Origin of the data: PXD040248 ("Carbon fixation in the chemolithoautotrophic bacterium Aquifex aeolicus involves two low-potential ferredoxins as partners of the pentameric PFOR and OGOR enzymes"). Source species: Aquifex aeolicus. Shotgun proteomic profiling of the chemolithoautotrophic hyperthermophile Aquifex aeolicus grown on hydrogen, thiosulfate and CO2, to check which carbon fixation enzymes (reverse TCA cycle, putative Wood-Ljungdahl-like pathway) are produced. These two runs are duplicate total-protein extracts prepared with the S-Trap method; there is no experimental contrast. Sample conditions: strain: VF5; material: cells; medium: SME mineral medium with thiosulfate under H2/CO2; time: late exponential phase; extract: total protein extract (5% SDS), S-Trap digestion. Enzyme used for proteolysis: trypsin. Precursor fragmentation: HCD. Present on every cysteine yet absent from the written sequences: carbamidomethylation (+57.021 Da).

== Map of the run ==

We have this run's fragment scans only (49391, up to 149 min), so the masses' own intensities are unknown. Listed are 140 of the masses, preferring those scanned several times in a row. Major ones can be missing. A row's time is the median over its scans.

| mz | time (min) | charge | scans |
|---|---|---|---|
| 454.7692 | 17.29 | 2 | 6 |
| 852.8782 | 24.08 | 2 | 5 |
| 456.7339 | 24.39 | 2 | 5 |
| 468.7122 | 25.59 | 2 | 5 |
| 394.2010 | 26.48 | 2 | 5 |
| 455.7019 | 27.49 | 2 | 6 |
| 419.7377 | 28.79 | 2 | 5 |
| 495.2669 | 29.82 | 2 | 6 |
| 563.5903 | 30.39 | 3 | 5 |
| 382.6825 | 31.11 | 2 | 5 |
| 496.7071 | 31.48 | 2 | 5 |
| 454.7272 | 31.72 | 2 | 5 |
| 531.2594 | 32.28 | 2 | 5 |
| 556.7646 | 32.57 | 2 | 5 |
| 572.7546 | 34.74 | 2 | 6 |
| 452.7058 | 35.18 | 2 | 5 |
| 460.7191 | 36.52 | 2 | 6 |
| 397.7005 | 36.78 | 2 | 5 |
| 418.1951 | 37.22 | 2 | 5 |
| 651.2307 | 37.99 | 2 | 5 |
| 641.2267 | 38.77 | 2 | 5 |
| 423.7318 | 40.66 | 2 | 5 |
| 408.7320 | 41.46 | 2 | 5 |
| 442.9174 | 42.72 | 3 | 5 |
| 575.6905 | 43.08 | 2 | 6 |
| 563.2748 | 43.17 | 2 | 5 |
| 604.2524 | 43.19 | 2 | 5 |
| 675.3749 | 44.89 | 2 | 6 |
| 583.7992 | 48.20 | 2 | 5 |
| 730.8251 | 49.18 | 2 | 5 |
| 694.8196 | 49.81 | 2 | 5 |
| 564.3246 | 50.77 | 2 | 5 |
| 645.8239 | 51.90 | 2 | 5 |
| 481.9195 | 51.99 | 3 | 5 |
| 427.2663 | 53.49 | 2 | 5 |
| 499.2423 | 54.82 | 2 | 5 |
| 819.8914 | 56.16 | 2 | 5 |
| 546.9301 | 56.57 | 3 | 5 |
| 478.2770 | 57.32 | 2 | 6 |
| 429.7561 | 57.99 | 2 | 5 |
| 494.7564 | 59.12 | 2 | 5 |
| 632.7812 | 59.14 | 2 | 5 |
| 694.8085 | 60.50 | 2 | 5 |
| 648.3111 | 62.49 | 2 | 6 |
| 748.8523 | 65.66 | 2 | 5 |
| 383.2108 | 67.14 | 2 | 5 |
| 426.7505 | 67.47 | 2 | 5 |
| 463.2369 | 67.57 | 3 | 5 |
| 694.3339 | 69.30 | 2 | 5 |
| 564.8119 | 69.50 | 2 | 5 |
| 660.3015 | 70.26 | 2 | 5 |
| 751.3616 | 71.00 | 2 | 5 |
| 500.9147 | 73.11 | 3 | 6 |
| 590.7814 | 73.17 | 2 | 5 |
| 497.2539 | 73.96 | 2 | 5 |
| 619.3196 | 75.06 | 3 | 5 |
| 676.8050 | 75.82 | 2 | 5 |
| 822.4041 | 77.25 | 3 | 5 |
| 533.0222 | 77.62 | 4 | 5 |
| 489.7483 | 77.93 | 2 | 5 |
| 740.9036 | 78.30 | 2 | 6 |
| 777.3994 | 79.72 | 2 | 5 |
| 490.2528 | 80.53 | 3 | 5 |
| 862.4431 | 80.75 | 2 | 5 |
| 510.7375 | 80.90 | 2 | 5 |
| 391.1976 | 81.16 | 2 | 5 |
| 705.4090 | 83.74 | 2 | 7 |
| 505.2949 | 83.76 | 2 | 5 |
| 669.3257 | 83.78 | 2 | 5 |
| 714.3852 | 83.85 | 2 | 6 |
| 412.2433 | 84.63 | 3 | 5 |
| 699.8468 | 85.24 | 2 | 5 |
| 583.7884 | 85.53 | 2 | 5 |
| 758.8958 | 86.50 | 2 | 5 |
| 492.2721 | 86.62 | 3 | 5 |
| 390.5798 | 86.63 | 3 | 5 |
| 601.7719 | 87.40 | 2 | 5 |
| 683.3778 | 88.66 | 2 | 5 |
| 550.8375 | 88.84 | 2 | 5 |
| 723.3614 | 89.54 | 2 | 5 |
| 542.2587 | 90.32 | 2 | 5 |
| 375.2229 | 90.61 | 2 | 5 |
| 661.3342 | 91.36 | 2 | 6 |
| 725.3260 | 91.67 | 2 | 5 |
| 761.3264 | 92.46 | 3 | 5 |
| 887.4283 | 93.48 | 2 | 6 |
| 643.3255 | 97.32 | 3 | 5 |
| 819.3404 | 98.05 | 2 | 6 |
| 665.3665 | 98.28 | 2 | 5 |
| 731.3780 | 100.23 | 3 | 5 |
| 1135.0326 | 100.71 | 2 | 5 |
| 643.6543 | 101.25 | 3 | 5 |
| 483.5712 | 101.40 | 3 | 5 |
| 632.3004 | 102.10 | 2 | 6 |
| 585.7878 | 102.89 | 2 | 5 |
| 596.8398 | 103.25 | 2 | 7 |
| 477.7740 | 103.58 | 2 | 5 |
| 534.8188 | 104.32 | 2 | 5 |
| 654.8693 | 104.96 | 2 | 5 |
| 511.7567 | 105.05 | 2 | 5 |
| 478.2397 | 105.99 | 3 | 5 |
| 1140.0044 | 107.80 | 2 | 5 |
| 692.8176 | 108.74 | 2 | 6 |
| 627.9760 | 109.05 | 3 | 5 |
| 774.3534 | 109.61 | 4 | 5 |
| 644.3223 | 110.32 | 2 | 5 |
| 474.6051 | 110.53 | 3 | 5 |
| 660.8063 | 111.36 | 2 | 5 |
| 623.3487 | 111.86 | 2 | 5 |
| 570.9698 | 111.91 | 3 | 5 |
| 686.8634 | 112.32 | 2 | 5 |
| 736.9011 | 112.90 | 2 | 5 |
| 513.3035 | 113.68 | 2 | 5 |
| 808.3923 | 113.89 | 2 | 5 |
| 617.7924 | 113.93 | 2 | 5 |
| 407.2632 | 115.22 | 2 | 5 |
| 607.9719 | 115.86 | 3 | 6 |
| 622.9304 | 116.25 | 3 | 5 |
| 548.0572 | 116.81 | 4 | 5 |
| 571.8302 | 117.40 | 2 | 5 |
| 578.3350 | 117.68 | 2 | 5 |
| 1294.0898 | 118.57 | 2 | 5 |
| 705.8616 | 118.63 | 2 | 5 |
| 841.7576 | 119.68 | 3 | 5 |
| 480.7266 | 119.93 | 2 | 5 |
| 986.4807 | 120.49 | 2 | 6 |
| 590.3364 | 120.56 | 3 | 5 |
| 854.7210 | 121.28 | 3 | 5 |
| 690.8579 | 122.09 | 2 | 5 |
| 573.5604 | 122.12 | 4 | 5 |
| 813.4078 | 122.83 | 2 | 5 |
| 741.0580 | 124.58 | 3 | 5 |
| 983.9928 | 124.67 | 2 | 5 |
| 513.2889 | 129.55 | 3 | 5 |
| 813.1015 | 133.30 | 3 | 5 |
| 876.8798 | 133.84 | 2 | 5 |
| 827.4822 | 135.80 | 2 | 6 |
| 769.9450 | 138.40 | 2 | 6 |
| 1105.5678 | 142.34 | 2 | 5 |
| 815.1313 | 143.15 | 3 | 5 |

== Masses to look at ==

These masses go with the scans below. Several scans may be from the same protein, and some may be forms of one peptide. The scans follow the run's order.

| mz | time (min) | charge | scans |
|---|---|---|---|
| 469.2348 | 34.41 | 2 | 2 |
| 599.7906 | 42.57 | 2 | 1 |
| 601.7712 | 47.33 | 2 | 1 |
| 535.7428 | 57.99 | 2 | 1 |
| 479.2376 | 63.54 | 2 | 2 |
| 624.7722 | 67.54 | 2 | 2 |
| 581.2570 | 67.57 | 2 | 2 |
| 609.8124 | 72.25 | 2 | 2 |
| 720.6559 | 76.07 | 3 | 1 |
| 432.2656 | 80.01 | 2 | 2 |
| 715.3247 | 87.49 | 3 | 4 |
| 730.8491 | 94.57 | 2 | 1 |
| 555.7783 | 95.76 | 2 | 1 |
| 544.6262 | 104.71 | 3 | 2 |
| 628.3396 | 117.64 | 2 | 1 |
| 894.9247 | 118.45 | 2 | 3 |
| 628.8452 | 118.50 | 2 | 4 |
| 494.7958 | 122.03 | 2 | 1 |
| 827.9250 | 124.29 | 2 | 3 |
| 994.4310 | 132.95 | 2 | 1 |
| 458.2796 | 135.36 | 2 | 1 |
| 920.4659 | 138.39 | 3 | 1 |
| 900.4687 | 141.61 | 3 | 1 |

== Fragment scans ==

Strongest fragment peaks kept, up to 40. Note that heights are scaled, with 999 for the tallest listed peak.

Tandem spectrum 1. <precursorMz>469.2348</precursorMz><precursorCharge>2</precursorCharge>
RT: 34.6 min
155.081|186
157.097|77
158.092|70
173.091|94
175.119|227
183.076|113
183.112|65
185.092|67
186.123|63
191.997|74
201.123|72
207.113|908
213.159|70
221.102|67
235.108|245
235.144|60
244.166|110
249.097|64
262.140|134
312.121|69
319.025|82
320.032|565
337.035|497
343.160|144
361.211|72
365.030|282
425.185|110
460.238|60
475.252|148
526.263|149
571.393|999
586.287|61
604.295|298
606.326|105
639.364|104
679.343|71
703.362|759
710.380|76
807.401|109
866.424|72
Matched peaks: 262.140 = y2 +DK | 361.211 = y3 +V | 475.252 = y4 +N | 604.295 = y5 +E | 703.362 = y6 +V | 866.424 = y7 +Y | 235.108 = b2 +AY | 586.287 = y5-H2O | 207.113 = a2 | 343.160 = int VEN
Candidate peptides:
1. AYVENVDK	99%
From: HIT domain-containing protein (aq_2159, O67912)

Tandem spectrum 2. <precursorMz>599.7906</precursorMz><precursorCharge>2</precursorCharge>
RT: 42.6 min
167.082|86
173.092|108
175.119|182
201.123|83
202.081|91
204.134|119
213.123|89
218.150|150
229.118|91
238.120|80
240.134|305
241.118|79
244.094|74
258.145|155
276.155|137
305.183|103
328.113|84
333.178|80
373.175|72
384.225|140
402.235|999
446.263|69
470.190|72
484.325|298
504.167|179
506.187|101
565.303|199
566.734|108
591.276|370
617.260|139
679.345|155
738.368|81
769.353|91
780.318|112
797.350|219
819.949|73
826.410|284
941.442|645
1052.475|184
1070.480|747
Matched peaks: 218.150 = y2 +AK | 305.183 = y3 +S | 402.235 = y4 +P | 565.303 = y5 +Y | 679.345 = y6 +N | 826.410 = y7 +F | 941.442 = y8 +D | 1070.480 = y9 +E | 258.145 = b2 +KE | 373.175 = b3 +D | 797.350 = b6 +FNY | 1052.475 = b9 +PSA | 201.123 = y2-NH3 | 384.225 = y4-H2O | 240.134 = b2-H2O | 241.118 = b2-NH3 | 617.260 = b5-NH3 | 780.318 = b6-NH3 | 769.353 = a6 | 591.276 = prec-NH3(2+) | 506.187 = int EDFN
Candidate peptides:
1. KEDFNYPSAK	99%
From: Uncharacterized protein aq_711 (aq_711, O66927)

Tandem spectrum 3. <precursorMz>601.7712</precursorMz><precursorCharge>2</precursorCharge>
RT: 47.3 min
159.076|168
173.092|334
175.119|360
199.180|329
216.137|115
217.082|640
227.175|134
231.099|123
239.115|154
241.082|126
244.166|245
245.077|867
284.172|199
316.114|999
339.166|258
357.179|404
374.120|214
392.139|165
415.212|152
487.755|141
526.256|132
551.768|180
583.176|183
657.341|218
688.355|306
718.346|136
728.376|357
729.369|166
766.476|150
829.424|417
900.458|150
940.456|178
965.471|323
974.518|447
Matched peaks: 284.172 = y2 +HK | 415.212 = y3 +M | 657.341 = y5 +LE | 728.376 = y6 +A | 829.424 = y7 +T | 245.077 = b2 +DE | 374.120 = b3 +E | 940.456 = y8-H2O | 217.082 = a2
Candidate peptides:
1. DEETALEMHK	99%
From: HIT domain-containing protein (aq_2159, O67912)

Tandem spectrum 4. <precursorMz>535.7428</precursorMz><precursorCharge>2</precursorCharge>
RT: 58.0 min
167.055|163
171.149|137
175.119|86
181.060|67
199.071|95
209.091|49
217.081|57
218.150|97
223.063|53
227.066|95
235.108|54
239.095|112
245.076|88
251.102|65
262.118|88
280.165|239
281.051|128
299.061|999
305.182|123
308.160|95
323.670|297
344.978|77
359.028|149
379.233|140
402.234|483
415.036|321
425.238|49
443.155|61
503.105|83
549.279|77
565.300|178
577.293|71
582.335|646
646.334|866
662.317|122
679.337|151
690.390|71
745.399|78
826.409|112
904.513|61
Relative to scan 2, this peptide measures about 128.10 Da lighter. The peaks in common include that scan's y2, y3, y4, y5, y6 and y7. Shifted by that mass: scan 2's b3 to 245.076 (b2 here).
Matched peaks: 218.150 = y2 +AK | 305.182 = y3 +S | 402.234 = y4 +P | 565.300 = y5 +Y | 679.337 = y6 +N | 826.409 = y7 +F | 245.076 = b2 +ED | 662.317 = y6-NH3 | 227.066 = b2-H2O | 217.081 = a2
Candidate peptides:
1. EDFNYPSAK	99%
From: Uncharacterized protein aq_711 (aq_711, O66927)
Apparently also in the isolation window: EPVVPGAVM[+15.9949]R (2+), giving 175.119 = y1 | 425.238 = b4 | 549.279 = y5 | 646.334 = y6 | 745.399 = y7

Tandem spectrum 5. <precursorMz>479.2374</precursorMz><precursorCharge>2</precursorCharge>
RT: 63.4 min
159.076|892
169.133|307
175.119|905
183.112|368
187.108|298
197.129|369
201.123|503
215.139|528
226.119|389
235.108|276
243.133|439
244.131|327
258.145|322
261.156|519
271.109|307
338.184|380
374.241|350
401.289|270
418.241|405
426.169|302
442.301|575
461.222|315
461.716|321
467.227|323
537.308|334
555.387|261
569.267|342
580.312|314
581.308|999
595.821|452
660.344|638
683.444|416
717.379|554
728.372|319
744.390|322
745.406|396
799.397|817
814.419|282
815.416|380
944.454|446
Matched peaks: 261.156 = y2 +NK | 374.241 = y3 +L | 537.308 = y4 +Y | 799.397 = y6 +DF | 159.076 = b2 +SA | 244.131 = y2-NH3
Candidate peptides:
1. SADFYLNK	95%
From: Uncharacterized protein aq_711 (aq_711, O66927)

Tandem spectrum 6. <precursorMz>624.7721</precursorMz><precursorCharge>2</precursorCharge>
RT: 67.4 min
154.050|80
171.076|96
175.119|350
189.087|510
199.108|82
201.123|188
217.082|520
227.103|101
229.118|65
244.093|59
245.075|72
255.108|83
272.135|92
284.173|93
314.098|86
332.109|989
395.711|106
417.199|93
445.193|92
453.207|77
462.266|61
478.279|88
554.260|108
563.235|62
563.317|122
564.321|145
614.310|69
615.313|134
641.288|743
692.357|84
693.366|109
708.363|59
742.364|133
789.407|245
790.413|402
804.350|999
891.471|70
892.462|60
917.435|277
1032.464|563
Matched peaks: 175.119 = y1 +R | 453.207 = y3 +YD | 554.260 = y4 +T | 641.288 = y5 +S | 804.350 = y6 +Y | 917.435 = y7 +L | 1032.464 = y8 +D | 217.082 = b2 +SE | 332.109 = b3 +D | 445.193 = b4 +L | 272.135 = y2-H2O | 314.098 = b3-H2O | 189.087 = a2 | 417.199 = a4 | 201.123 = int DL-CO | 229.118 = int DL | 245.075 = int ED
Candidate peptides:
1. SEDLYSTYDR	99%
From: HIT domain-containing protein (aq_2159, O67912)

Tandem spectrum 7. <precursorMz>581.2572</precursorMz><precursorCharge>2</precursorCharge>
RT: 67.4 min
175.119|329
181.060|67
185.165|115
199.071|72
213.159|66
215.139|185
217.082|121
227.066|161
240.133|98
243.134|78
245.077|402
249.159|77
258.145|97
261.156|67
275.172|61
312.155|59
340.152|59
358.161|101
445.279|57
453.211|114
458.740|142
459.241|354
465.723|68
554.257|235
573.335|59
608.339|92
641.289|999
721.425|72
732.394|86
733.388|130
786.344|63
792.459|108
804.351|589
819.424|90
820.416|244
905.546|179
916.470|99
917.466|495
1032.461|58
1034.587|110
Against scan 6, the neutral mass is about 87.03 Da lighter. The peaks in common include scan 6's y1, y3, y4, y5, y6 and y8. Moved by the same mass: scan 6's b3 to 245.077 (b2 here), b4 to 358.161 (b3 here).
Matched peaks: 175.119 = y1 +R | 453.211 = y3 +YD | 554.257 = y4 +T | 641.289 = y5 +S | 804.351 = y6 +Y | 1032.461 = y8 +DL | 245.077 = b2 +ED | 358.161 = b3 +L | 786.344 = y6-H2O | 227.066 = b2-H2O | 340.152 = b3-H2O | 217.082 = a2
Candidate peptides:
1. EDLYSTYDR	99%
From: HIT domain-containing protein (aq_2159, O67912)

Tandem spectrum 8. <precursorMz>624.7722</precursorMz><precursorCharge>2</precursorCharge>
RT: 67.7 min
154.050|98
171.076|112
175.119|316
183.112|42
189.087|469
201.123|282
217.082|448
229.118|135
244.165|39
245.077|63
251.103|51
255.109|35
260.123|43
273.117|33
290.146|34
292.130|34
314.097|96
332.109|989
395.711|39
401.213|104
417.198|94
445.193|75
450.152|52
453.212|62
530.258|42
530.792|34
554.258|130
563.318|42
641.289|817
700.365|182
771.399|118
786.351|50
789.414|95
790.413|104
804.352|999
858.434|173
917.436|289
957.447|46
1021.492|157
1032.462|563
Same precursor as scan 6 and at about the same time. The peaks in common include scan 6's b4, y1, y3, y4, y5, y6, y7 and y8.
Matched peaks: 175.119 = y1 +R | 290.146 = y2 +D | 453.212 = y3 +Y | 554.258 = y4 +T | 641.289 = y5 +S | 804.352 = y6 +Y | 917.436 = y7 +L | 1032.462 = y8 +D | 217.082 = b2 +SE | 332.109 = b3 +D | 445.193 = b4 +L | 273.117 = y2-NH3 | 314.097 = b3-H2O | 189.087 = a2 | 417.198 = a4 | 201.123 = int DL-CO | 229.118 = int DL | 245.077 = int ED | 251.103 = int YS
Candidate peptides:
1. SEDLYSTYDR	99%
From: HIT domain-containing protein (aq_2159, O67912)

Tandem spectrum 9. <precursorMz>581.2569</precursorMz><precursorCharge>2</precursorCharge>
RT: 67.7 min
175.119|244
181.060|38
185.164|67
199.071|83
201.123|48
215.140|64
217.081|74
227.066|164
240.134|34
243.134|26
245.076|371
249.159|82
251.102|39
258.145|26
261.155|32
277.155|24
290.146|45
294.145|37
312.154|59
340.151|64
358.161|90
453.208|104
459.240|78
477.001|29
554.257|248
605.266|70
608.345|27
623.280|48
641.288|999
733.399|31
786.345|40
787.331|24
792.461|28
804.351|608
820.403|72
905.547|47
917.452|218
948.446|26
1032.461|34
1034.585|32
The same precursor as scan 7 and at about the same time. Recurring here: scan 7's b2, b3, y1, y3, y4, y5, y6 and y8.
Matched peaks: 175.119 = y1 +R | 290.146 = y2 +D | 453.208 = y3 +Y | 554.257 = y4 +T | 641.288 = y5 +S | 804.351 = y6 +Y | 1032.461 = y8 +DL | 245.076 = b2 +ED | 358.161 = b3 +L | 623.280 = y5-H2O | 786.345 = y6-H2O | 787.331 = y6-NH3 | 227.066 = b2-H2O | 340.151 = b3-H2O | 217.081 = a2 | 249.159 = int LY-CO | 251.102 = int YS | 277.155 = int LY
Candidate peptides:
1. EDLYSTYDR	99%
From: HIT domain-containing protein (aq_2159, O67912)

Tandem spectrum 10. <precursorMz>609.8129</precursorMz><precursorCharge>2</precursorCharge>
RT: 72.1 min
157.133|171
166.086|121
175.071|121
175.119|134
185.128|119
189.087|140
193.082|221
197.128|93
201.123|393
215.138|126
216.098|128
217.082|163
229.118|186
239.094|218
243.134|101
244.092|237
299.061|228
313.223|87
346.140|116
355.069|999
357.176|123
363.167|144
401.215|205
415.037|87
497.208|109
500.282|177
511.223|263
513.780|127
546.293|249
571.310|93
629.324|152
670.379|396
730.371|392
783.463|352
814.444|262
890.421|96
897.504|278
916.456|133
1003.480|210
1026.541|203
Matched peaks: 193.082 = y2 +SS | 313.223 = b3 +KAI | 571.310 = b5 +EE | 670.379 = b6 +V | 783.463 = b7 +L | 897.504 = b8 +N | 1026.541 = b9 +E | 513.780 = b9(2+) | 175.071 = y2-H2O | 357.176 = int LNE
Candidate peptides:
1. KAIEEVLNESS	99%
From: HIT domain-containing protein (aq_2159, O67912)
Apparently also in the isolation window: SESWTEVPER (2+), giving 175.119 = y1 | 217.082 = b2 | 401.215 = y3 | 500.282 = y4 | 629.324 = y5 | 730.371 = y6 | 916.456 = y7 | 1003.480 = y8

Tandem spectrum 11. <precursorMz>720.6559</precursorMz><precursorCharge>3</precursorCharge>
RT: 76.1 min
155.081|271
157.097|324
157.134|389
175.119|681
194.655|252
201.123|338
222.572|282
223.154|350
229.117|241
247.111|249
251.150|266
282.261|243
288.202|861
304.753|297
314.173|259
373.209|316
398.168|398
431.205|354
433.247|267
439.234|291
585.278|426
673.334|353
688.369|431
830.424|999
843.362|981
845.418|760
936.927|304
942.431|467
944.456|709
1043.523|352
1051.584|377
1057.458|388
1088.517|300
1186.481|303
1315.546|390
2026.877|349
Matched peaks: 431.205 = y3 +M[+15.9949]HK | 673.334 = y5 +LE | 845.418 = y7 +TA | 251.150 = b2 +HI | 585.278 = b5 +GNY | 843.362 = b7 +EE | 942.431 = b8 +V | 1057.458 = b9 +D | 1315.546 = b11 +EE | 223.154 = a2 | 314.173 = int ALE
Candidate peptides:
1. HIGNYEEVDEETALEM[+15.9949]HK	99%
From: HIT domain-containing protein (aq_2159, O67912)

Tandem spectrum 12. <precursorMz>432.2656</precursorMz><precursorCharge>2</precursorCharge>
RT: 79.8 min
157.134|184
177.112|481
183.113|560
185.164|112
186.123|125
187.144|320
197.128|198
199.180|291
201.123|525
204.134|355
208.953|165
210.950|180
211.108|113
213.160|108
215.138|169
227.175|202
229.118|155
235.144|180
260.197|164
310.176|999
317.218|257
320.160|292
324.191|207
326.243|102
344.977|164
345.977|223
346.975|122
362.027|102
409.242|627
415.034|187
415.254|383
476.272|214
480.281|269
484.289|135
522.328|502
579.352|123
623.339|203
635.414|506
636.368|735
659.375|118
Matched peaks: 310.176 = y2 +YK | 409.242 = y3 +V | 522.328 = y4 +L | 635.414 = y5 +L | 229.118 = b2 +EV | 211.108 = b2-H2O | 324.191 = b3-H2O | 201.123 = a2 | 326.243 = int VLL
Candidate peptides:
1. EVLLVYK	95%
From: HIT domain-containing protein (aq_2159, O67912)

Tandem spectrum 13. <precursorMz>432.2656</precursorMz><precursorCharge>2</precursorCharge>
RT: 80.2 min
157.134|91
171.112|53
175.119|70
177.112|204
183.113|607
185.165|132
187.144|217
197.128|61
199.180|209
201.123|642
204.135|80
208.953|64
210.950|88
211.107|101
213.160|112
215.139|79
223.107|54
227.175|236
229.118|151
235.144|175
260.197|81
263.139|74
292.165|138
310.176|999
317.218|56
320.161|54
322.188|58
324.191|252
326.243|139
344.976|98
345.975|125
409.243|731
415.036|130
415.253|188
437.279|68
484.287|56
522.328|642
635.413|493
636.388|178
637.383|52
The same precursor as scan 12 and at about the same time. Recurring here: that scan's b2, y2, y3, y4 and y5.
Matched peaks: 310.176 = y2 +YK | 409.243 = y3 +V | 522.328 = y4 +L | 635.413 = y5 +L | 229.118 = b2 +EV | 292.165 = y2-H2O | 211.107 = b2-H2O | 324.191 = b3-H2O | 437.279 = b4-H2O | 201.123 = a2 | 185.165 = int VL-CO | 199.180 = int LL-CO | 213.160 = int VL | 227.175 = int LL | 235.144 = int VY-CO | 263.139 = int VY | 326.243 = int VLL
Candidate peptides:
1. EVLLVYK	99%
From: HIT domain-containing protein (aq_2159, O67912)

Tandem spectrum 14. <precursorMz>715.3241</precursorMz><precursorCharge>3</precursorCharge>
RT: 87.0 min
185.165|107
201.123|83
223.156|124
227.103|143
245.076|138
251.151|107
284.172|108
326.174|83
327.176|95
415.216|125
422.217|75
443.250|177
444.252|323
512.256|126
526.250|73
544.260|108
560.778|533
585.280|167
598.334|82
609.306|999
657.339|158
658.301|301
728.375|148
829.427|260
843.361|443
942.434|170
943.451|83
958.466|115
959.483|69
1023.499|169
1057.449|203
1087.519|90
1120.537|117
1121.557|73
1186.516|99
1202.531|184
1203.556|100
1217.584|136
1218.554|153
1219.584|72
Against scan 11, this peptide measures about 16.00 Da lighter. The peaks in common include that scan's b2, b5, b7, b8 and b9. Shifted by that mass: scan 11's y3 to 415.216, y5 to 657.339, y7 to 829.427.
Matched peaks: 284.172 = y2 +HK | 415.216 = y3 +M | 544.260 = y4 +E | 657.339 = y5 +L | 728.375 = y6 +A | 829.427 = y7 +T | 958.466 = y8 +E | 1087.519 = y9 +E | 1202.531 = y10 +D | 251.151 = b2 +HI | 422.217 = b4 +GN | 585.280 = b5 +Y | 843.361 = b7 +EE | 942.434 = b8 +V | 1057.449 = b9 +D | 1186.516 = b10 +E | 526.250 = y4-H2O | 223.156 = a2
Candidate peptides:
1. HIGNYEEVDEETALEMHK	99%
From: HIT domain-containing protein (aq_2159, O67912)

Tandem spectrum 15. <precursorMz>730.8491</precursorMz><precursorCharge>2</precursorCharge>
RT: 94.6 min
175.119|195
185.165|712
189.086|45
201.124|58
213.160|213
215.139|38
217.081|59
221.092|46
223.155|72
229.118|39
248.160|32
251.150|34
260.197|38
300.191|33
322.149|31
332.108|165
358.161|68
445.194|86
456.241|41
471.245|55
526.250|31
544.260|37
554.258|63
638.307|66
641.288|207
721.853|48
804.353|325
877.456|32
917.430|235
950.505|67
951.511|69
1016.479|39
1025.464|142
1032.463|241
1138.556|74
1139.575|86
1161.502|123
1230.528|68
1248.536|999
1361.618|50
Against scan 8, the neutral mass is about 212.15 Da heavier. Shared peaks include that scan's y1, y4, y5, y6, y7 and y8. Shifted by that mass: that scan's b3 to 544.260 (b5 here).
Matched peaks: 175.119 = y1 +R | 554.258 = y4 +TYD | 641.288 = y5 +S | 804.353 = y6 +Y | 917.430 = y7 +L | 1032.463 = y8 +D | 1161.502 = y9 +E | 1248.536 = y10 +S | 1361.618 = y11 +I | 213.160 = b2 +VI | 300.191 = b3 +S | 544.260 = b5 +ED | 1230.528 = y10-H2O | 526.250 = b5-H2O | 185.165 = a2 | 189.086 = int ST | 201.124 = int IS | 217.081 = int SE | 229.118 = int DL | 332.108 = int SED | 358.161 = int EDL | 445.194 = int ISED
Candidate peptides:
1. VISEDLYSTYDR	99%
From: HIT domain-containing protein (aq_2159, O67912)

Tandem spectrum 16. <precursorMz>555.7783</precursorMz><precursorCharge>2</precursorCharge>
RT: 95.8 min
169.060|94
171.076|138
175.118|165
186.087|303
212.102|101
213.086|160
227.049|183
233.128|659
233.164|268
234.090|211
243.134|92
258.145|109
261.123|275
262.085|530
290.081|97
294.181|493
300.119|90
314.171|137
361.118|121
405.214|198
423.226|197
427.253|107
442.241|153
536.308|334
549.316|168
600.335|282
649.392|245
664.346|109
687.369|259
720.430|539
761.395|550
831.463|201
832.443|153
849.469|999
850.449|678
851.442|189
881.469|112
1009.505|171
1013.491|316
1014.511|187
Matched peaks: 294.181 = y2 +FK | 423.226 = y3 +E | 536.308 = y4 +L | 649.392 = y5 +L | 720.430 = y6 +A | 849.469 = y7 +E | 1009.505 = y8 +C | 262.085 = b2 +TC | 405.214 = y3-H2O | 831.463 = y7-H2O | 832.443 = y7-NH3 | 234.090 = a2 | 243.134 = int LE | 290.081 = int CE | 314.171 = int EAL | 361.118 = int CEA | 427.253 = int EALL
Candidate peptides:
1. TCEALLEFK	99%
From: Succinyl-diaminopimelate desuccinylase (dapE, O66823)

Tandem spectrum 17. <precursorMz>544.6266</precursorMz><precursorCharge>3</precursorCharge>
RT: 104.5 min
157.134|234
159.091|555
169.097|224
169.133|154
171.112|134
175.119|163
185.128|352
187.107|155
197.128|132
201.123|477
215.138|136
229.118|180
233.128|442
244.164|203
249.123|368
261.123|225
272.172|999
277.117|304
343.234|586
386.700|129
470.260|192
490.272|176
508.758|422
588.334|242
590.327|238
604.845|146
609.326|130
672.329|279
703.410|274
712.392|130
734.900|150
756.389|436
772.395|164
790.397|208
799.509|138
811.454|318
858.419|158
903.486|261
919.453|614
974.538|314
Matched peaks: 343.234 = y3 +PVK | 799.509 = y7 | 604.845 = y11(2+) | 734.900 = y13(2+) +PY | 490.272 = y13(3+) | 261.123 = b2 +YP | 233.128 = a2
Candidate peptides:
1. YPYNTGHLMIVPVK	90%
From: HIT domain-containing protein (aq_2159, O67912)

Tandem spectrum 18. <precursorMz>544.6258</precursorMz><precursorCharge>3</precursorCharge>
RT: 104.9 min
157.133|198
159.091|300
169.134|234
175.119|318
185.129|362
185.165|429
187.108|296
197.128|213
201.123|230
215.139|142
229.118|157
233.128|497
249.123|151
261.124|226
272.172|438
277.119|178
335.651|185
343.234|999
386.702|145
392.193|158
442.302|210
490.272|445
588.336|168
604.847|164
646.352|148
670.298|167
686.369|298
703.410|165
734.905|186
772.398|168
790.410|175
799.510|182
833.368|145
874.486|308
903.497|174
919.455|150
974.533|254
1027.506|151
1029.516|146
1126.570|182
Same precursor as scan 17 and at about the same time. The peaks in common include scan 17's b2, y3, y7, y11(2+), y13(2+) and y13(3+).
Matched peaks: 343.234 = y3 +PVK | 442.302 = y4 +V | 799.510 = y7 +LMI | 604.847 = y11(2+) | 686.369 = y12(2+) +Y | 734.905 = y13(2+) +P | 490.272 = y13(3+) | 261.124 = b2 +YP | 833.368 = b7 | 233.128 = a2 | 670.298 = int PYNTGH
Candidate peptides:
1. YPYNTGHLMIVPVK	90%
From: HIT domain-containing protein (aq_2159, O67912)

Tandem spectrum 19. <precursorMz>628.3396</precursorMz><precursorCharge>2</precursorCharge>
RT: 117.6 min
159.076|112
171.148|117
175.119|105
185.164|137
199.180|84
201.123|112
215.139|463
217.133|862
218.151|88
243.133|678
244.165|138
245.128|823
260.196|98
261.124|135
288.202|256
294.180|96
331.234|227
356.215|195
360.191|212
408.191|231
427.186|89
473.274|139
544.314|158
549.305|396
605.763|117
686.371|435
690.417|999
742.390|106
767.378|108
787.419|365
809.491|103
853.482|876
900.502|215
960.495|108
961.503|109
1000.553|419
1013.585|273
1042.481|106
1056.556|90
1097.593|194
Matched peaks: 218.151 = y2 +AK | 331.234 = y3 +L | 690.417 = y6 +PYV | 853.482 = y7 +Y | 1000.553 = y8 +F | 1097.593 = y9 +P | 549.305 = y9(2+) | 159.076 = b2 +GT | 201.123 = y2-NH3 | 360.191 = int PYV | 408.191 = int PFY | 473.274 = int PYVL | 544.314 = int PYVLA | 767.378 = int PFYPYV
Candidate peptides:
1. GTPFYPYVLAK	99%
From: Uncharacterized protein aq_711 (aq_711, O66927)
Apparently also in the isolation window: LELLTPEEAIK (2+), giving 243.133 = b2 | 260.196 = y2 | 356.215 = b3 | 686.371 = y6 | 787.419 = y7 | 900.502 = y8 | 1013.585 = y9

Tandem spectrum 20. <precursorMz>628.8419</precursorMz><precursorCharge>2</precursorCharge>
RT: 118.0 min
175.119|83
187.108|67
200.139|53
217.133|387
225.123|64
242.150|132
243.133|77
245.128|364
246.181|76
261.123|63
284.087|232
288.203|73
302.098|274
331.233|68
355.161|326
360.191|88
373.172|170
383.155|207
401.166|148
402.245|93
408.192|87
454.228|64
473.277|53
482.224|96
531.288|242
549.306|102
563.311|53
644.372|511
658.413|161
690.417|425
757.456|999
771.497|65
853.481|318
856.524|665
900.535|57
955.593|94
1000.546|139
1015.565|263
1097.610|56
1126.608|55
Matched peaks: 331.233 = y3 +LAK | 690.417 = y6 +PYV | 853.481 = y7 +Y | 1000.546 = y8 +F | 1097.610 = y9 +P | 549.306 = y9(2+) | 200.139 = y2-H2O
Candidate peptides:
1. GTPFYPYVLAK as its M+1 isotope	90%
From: Uncharacterized protein aq_711 (aq_711, O66927)
Apparently also in the isolation window: EGDVVLLENLR (2+), giving 175.119 = y1 | 288.203 = y2 | 302.098 = b3 | 401.166 = b4 | 402.245 = y3 | 531.288 = y4 | 644.372 = y5 | 757.456 = y6 | 856.524 = y7 | 955.593 = y8

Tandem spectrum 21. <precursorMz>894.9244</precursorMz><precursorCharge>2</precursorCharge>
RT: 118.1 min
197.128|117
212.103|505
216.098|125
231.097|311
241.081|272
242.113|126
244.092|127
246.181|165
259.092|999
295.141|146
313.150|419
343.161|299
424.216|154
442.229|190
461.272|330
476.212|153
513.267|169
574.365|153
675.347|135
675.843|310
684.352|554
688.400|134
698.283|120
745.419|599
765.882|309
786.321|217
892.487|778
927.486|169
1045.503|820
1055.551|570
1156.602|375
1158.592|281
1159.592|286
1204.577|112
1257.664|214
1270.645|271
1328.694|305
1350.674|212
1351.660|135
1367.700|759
Matched peaks: 246.181 = y2 +VK | 461.272 = y4 +SQ | 688.400 = y6 +NL | 745.419 = y7 +G | 892.487 = y8 +F | 1055.551 = y9 +Y | 1156.602 = y10 +T | 1270.645 = y11 +N | 1367.700 = y12 +P | 684.352 = y12(2+) | 765.882 = y13(2+) +Y | 259.092 = b2 +EE | 1350.674 = y12-NH3 | 675.347 = y12-H2O(2+) | 675.843 = y12-NH3(2+) | 241.081 = b2-H2O | 231.097 = a2 | 212.103 = int PN | 216.098 = int NT | 295.141 = int PNT-H2O | 313.150 = int PNT | 476.212 = int YPNT
Candidate peptides:
1. EEYPNTYFGNLSQVK	99%
From: Uncharacterized protein aq_711 (aq_711, O66927)

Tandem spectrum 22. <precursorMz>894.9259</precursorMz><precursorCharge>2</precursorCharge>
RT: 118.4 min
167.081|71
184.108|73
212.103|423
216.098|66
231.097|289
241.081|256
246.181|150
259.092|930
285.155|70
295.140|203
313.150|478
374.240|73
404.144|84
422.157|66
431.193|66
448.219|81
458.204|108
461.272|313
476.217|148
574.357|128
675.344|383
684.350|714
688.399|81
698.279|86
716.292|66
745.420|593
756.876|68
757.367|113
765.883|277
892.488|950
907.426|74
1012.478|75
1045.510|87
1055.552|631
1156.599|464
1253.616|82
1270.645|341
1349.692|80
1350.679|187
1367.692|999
The same precursor as scan 21 and at about the same time. Shared peaks include that scan's y7, y8, y9, y10, y11, y12, y12(2+) and y13(2+).
Matched peaks: 246.181 = y2 +VK | 374.240 = y3 +Q | 461.272 = y4 +S | 574.357 = y5 +L | 688.399 = y6 +N | 745.420 = y7 +G | 892.488 = y8 +F | 1055.552 = y9 +Y | 1156.599 = y10 +T | 1270.645 = y11 +N | 1367.692 = y12 +P | 684.350 = y12(2+) | 765.883 = y13(2+) +Y | 259.092 = b2 +EE | 422.157 = b3 +Y | 1253.616 = y11-NH3 | 1349.692 = y12-H2O | 1350.679 = y12-NH3 | 675.344 = y12-H2O(2+) | 756.876 = y13-H2O(2+) | 757.367 = y13-NH3(2+) | 241.081 = b2-H2O | 404.144 = b3-H2O | 716.292 = b6-H2O | 231.097 = a2 | 184.108 = int PN-CO | 212.103 = int PN | 216.098 = int NT | 285.155 = int GNL | 295.140 = int PNT-H2O | 313.150 = int PNT | 476.217 = int YPNT
Candidate peptides:
1. EEYPNTYFGNLSQVK	99%
From: Uncharacterized protein aq_711 (aq_711, O66927)

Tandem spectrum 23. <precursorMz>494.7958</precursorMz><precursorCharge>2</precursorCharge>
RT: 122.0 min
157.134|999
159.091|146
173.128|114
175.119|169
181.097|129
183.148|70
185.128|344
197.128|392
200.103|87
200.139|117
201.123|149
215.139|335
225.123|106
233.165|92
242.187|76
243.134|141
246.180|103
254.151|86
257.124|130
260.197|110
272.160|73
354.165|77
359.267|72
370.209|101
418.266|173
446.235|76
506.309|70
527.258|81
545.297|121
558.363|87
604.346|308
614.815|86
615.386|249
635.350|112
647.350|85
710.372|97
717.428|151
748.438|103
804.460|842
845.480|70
Matched peaks: 260.197 = y2 +IK | 418.266 = y4 +SA | 604.346 = y5 +W | 717.428 = y6 +L | 804.460 = y7 +S | 185.128 = b2 +AL | 272.160 = b3 +S | 242.187 = y2-H2O | 201.123 = y4-NH3(2+) | 254.151 = b3-H2O | 157.134 = a2 | 159.091 = imm W
Candidate peptides:
1. ALSLWSAIK	99%
From: Uncharacterized protein aq_711 (aq_711, O66927)

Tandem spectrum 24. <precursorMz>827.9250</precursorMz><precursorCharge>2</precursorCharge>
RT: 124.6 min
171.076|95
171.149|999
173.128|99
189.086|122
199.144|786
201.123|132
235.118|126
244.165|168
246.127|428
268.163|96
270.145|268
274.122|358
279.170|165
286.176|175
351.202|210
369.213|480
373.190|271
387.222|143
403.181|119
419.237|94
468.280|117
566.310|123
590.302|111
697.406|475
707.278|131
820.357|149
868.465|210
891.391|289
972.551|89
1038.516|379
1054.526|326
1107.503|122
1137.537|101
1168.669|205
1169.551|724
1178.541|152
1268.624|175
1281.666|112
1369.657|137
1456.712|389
Matched peaks: 1038.516 = y9 | 274.122 = b2 +CI | 373.190 = b3 +V | 246.127 = a2
Candidate peptides:
1. CIVLEPTYGLVCTK as its M+2 isotope	30%
2. another sequence or form	70%
From: Succinyl-diaminopimelate desuccinylase (dapE, O66823), if the peptide is right

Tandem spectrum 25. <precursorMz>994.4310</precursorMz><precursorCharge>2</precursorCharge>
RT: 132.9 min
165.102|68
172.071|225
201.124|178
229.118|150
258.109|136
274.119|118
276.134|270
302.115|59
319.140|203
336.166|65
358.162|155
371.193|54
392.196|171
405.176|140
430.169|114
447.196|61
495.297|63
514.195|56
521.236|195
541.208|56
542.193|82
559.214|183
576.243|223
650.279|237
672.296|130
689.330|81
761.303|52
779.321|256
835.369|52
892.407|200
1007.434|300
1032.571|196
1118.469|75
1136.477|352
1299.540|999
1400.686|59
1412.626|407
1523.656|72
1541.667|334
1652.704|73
Matched peaks: 392.196 = y3 +NMK | 521.236 = y4 +E | 650.279 = y5 +E | 779.321 = y6 +E | 892.407 = y7 +I | 1007.434 = y8 +D | 1136.477 = y9 +E | 1299.540 = y10 +Y | 1412.626 = y11 +I | 1541.667 = y12 +E | 835.369 = y13(2+) +Q | 172.071 = b2 +GN | 319.140 = b3 +F | 447.196 = b4 +Q | 576.243 = b5 +E | 689.330 = b6 +I | 1118.469 = y9-H2O | 1523.656 = y12-H2O | 1652.704 = y13-NH3 | 302.115 = b3-NH3 | 430.169 = b4-NH3 | 559.214 = b5-NH3 | 672.296 = b6-NH3 | 201.124 = int DI-CO | 229.118 = int DI | 258.109 = int QE | 276.134 = int FQ | 358.162 = int EDI | 371.193 = int QEI | 405.176 = int FQE
Candidate peptides:
1. GNFQEIYEDIEEENMK	99%
From: Uncharacterized protein aq_711 (aq_711, O66927)

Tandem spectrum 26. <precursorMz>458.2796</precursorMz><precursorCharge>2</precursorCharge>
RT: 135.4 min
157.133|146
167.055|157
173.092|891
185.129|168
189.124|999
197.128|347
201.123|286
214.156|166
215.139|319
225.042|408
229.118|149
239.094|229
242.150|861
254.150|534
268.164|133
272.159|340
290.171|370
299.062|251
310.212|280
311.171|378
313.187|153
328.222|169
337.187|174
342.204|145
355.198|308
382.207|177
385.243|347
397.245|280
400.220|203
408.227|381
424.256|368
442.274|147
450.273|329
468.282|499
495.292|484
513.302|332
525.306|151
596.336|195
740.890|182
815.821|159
Matched peaks: 189.124 = y2 +AV | 290.171 = y3 +T | 242.150 = b3 +GAI | 313.187 = b4 +A | 400.220 = b5 +S | 513.302 = b6 +L | 272.159 = y3-H2O | 385.243 = y4-H2O | 382.207 = b5-H2O | 495.292 = b6-H2O | 214.156 = a3 | 310.212 = int LIT-H2O | 328.222 = int LIT
Candidate peptides:
1. GAIASLITAV	99%
From: Succinyl-diaminopimelate desuccinylase (dapE, O66823)

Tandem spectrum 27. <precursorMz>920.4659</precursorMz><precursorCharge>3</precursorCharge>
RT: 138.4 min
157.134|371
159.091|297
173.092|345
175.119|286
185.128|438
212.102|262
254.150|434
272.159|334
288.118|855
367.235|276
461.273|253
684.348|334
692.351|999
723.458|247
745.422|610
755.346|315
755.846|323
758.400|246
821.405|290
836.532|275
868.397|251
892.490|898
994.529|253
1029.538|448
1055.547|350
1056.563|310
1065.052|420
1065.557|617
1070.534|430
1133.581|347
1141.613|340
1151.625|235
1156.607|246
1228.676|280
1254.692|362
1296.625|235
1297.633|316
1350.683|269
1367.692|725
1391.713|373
Matched peaks: 461.273 = y4 | 745.422 = y7 +GNL | 892.490 = y8 +F | 1055.547 = y9 +Y | 1156.607 = y10 +T | 1367.692 = y12 +PN | 684.348 = y12(2+) | 185.128 = b2 +AL | 272.159 = b3 +S | 1228.676 = b11 | 1391.713 = b12 +Y | 1350.683 = y12-NH3 | 821.405 = y14-H2O(2+) | 254.150 = b3-H2O | 367.235 = b4-H2O | 1297.633 = b23-H2O(2+) | 157.134 = a2 | 212.102 = int PN | 159.091 = imm W
Candidate peptides:
1. ALSLWSAIKEEYPNTYFGNLSQVK as its M+1 isotope	90%
From: Uncharacterized protein aq_711 (aq_711, O66927)

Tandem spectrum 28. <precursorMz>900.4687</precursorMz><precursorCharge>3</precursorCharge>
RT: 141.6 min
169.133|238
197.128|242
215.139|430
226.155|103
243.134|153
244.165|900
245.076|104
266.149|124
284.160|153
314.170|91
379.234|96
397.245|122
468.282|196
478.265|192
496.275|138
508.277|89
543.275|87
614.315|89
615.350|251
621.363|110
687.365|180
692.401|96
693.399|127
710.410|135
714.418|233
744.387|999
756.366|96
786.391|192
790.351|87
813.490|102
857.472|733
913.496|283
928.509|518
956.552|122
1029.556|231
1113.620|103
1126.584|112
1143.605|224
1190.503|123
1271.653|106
Matched peaks: 244.165 = y2 +PK | 687.365 = y6 | 744.387 = y7 +G | 928.509 = y9 +AL | 1029.556 = y10 +T | 1143.605 = y11 +N | 1271.653 = y12 +Q | 243.134 = b2 +EL | 710.410 = b7 | 857.472 = b8 +F | 956.552 = b9 +V | 226.155 = y2-H2O | 1126.584 = y11-NH3 | 756.366 = y14-H2O(2+) | 508.277 = b5-H2O | 621.363 = b6-H2O | 692.401 = b7-H2O | 215.139 = a2 | 169.133 = int PV-CO | 197.128 = int PV | 245.076 = int DE | 266.149 = int PVS-H2O | 284.160 = int PVS | 314.170 = int VVD | 397.245 = int LPVS | 468.282 = int PVSLA | 615.350 = int PVSLAF
Candidate peptides:
1. ELPVSLAFVVDEEQNTALGSENLPK	90%
From: Succinyl-diaminopimelate desuccinylase (dapE, O66823)

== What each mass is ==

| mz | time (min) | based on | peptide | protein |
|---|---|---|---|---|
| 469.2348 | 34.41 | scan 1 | AYVENVDK | HIT domain-containing protein (O67912) |
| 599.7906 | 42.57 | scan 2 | KEDFNYPSAK | aq_711 |
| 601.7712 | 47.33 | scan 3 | DEETALEMHK | HIT domain-containing protein (O67912) |
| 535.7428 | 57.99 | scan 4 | EDFNYPSAK | aq_711 |
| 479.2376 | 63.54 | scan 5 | SADFYLNK | aq_711 |
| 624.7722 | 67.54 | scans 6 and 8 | SEDLYSTYDR | HIT domain-containing protein (O67912) |
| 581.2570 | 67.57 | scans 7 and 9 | EDLYSTYDR | HIT domain-containing protein (O67912) |
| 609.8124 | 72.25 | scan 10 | KAIEEVLNESS | HIT domain-containing protein (O67912) |
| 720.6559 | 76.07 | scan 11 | HIGNYEEVDEETALEM[+15.9949]HK | HIT domain-containing protein (O67912) |
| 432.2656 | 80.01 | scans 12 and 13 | EVLLVYK | HIT domain-containing protein (O67912) |
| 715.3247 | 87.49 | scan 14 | HIGNYEEVDEETALEMHK | HIT domain-containing protein (O67912) |
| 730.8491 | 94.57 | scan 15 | VISEDLYSTYDR | HIT domain-containing protein (O67912) |
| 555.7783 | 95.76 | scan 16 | TCEALLEFK | dapE |
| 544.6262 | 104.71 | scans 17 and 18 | YPYNTGHLMIVPVK | HIT domain-containing protein (O67912) |
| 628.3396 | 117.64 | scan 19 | GTPFYPYVLAK | aq_711 |
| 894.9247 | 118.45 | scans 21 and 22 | EEYPNTYFGNLSQVK | aq_711 |
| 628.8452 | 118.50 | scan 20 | GTPFYPYVLAK as its M+1 isotope | aq_711 |
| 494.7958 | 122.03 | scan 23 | ALSLWSAIK | aq_711 |
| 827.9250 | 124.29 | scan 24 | CIVLEPTYGLVCTK as its M+2 isotope (only a guess) | dapE, if the peptide is right |
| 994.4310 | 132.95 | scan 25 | GNFQEIYEDIEEENMK | aq_711 |
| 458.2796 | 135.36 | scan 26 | GAIASLITAV | dapE |
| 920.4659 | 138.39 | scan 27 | ALSLWSAIKEEYPNTYFGNLSQVK as its M+1 isotope | aq_711 |
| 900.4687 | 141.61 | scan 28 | ELPVSLAFVVDEEQNTALGSENLPK | dapE |

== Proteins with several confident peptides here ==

- Scans 1, 3, 6, 7, 8, 9, 10, 11, 12, 13, 14, 15, 17 and 18: 9 peptides of HIT domain-containing protein (aq_2159, O67912). These scans cover residues 34-41, 60-66, 77-108, 167-178 and 181-191 of its 191 residues.
- Scans 2, 4, 5, 19, 20, 21, 22, 23, 25 and 27: 8 peptides of Uncharacterized protein aq_711 (aq_711, O66927). These scans cover residues 58-68, 70-85, 93-100, 114-123 and 139-162 of its 171 residues.
- Scans 16, 26 and 28: 3 peptides of Succinyl-diaminopimelate desuccinylase (dapE, O66823). These scans cover residues 99-108, 119-143 and 227-235 of its 299 residues. Scan 24 may belong here too.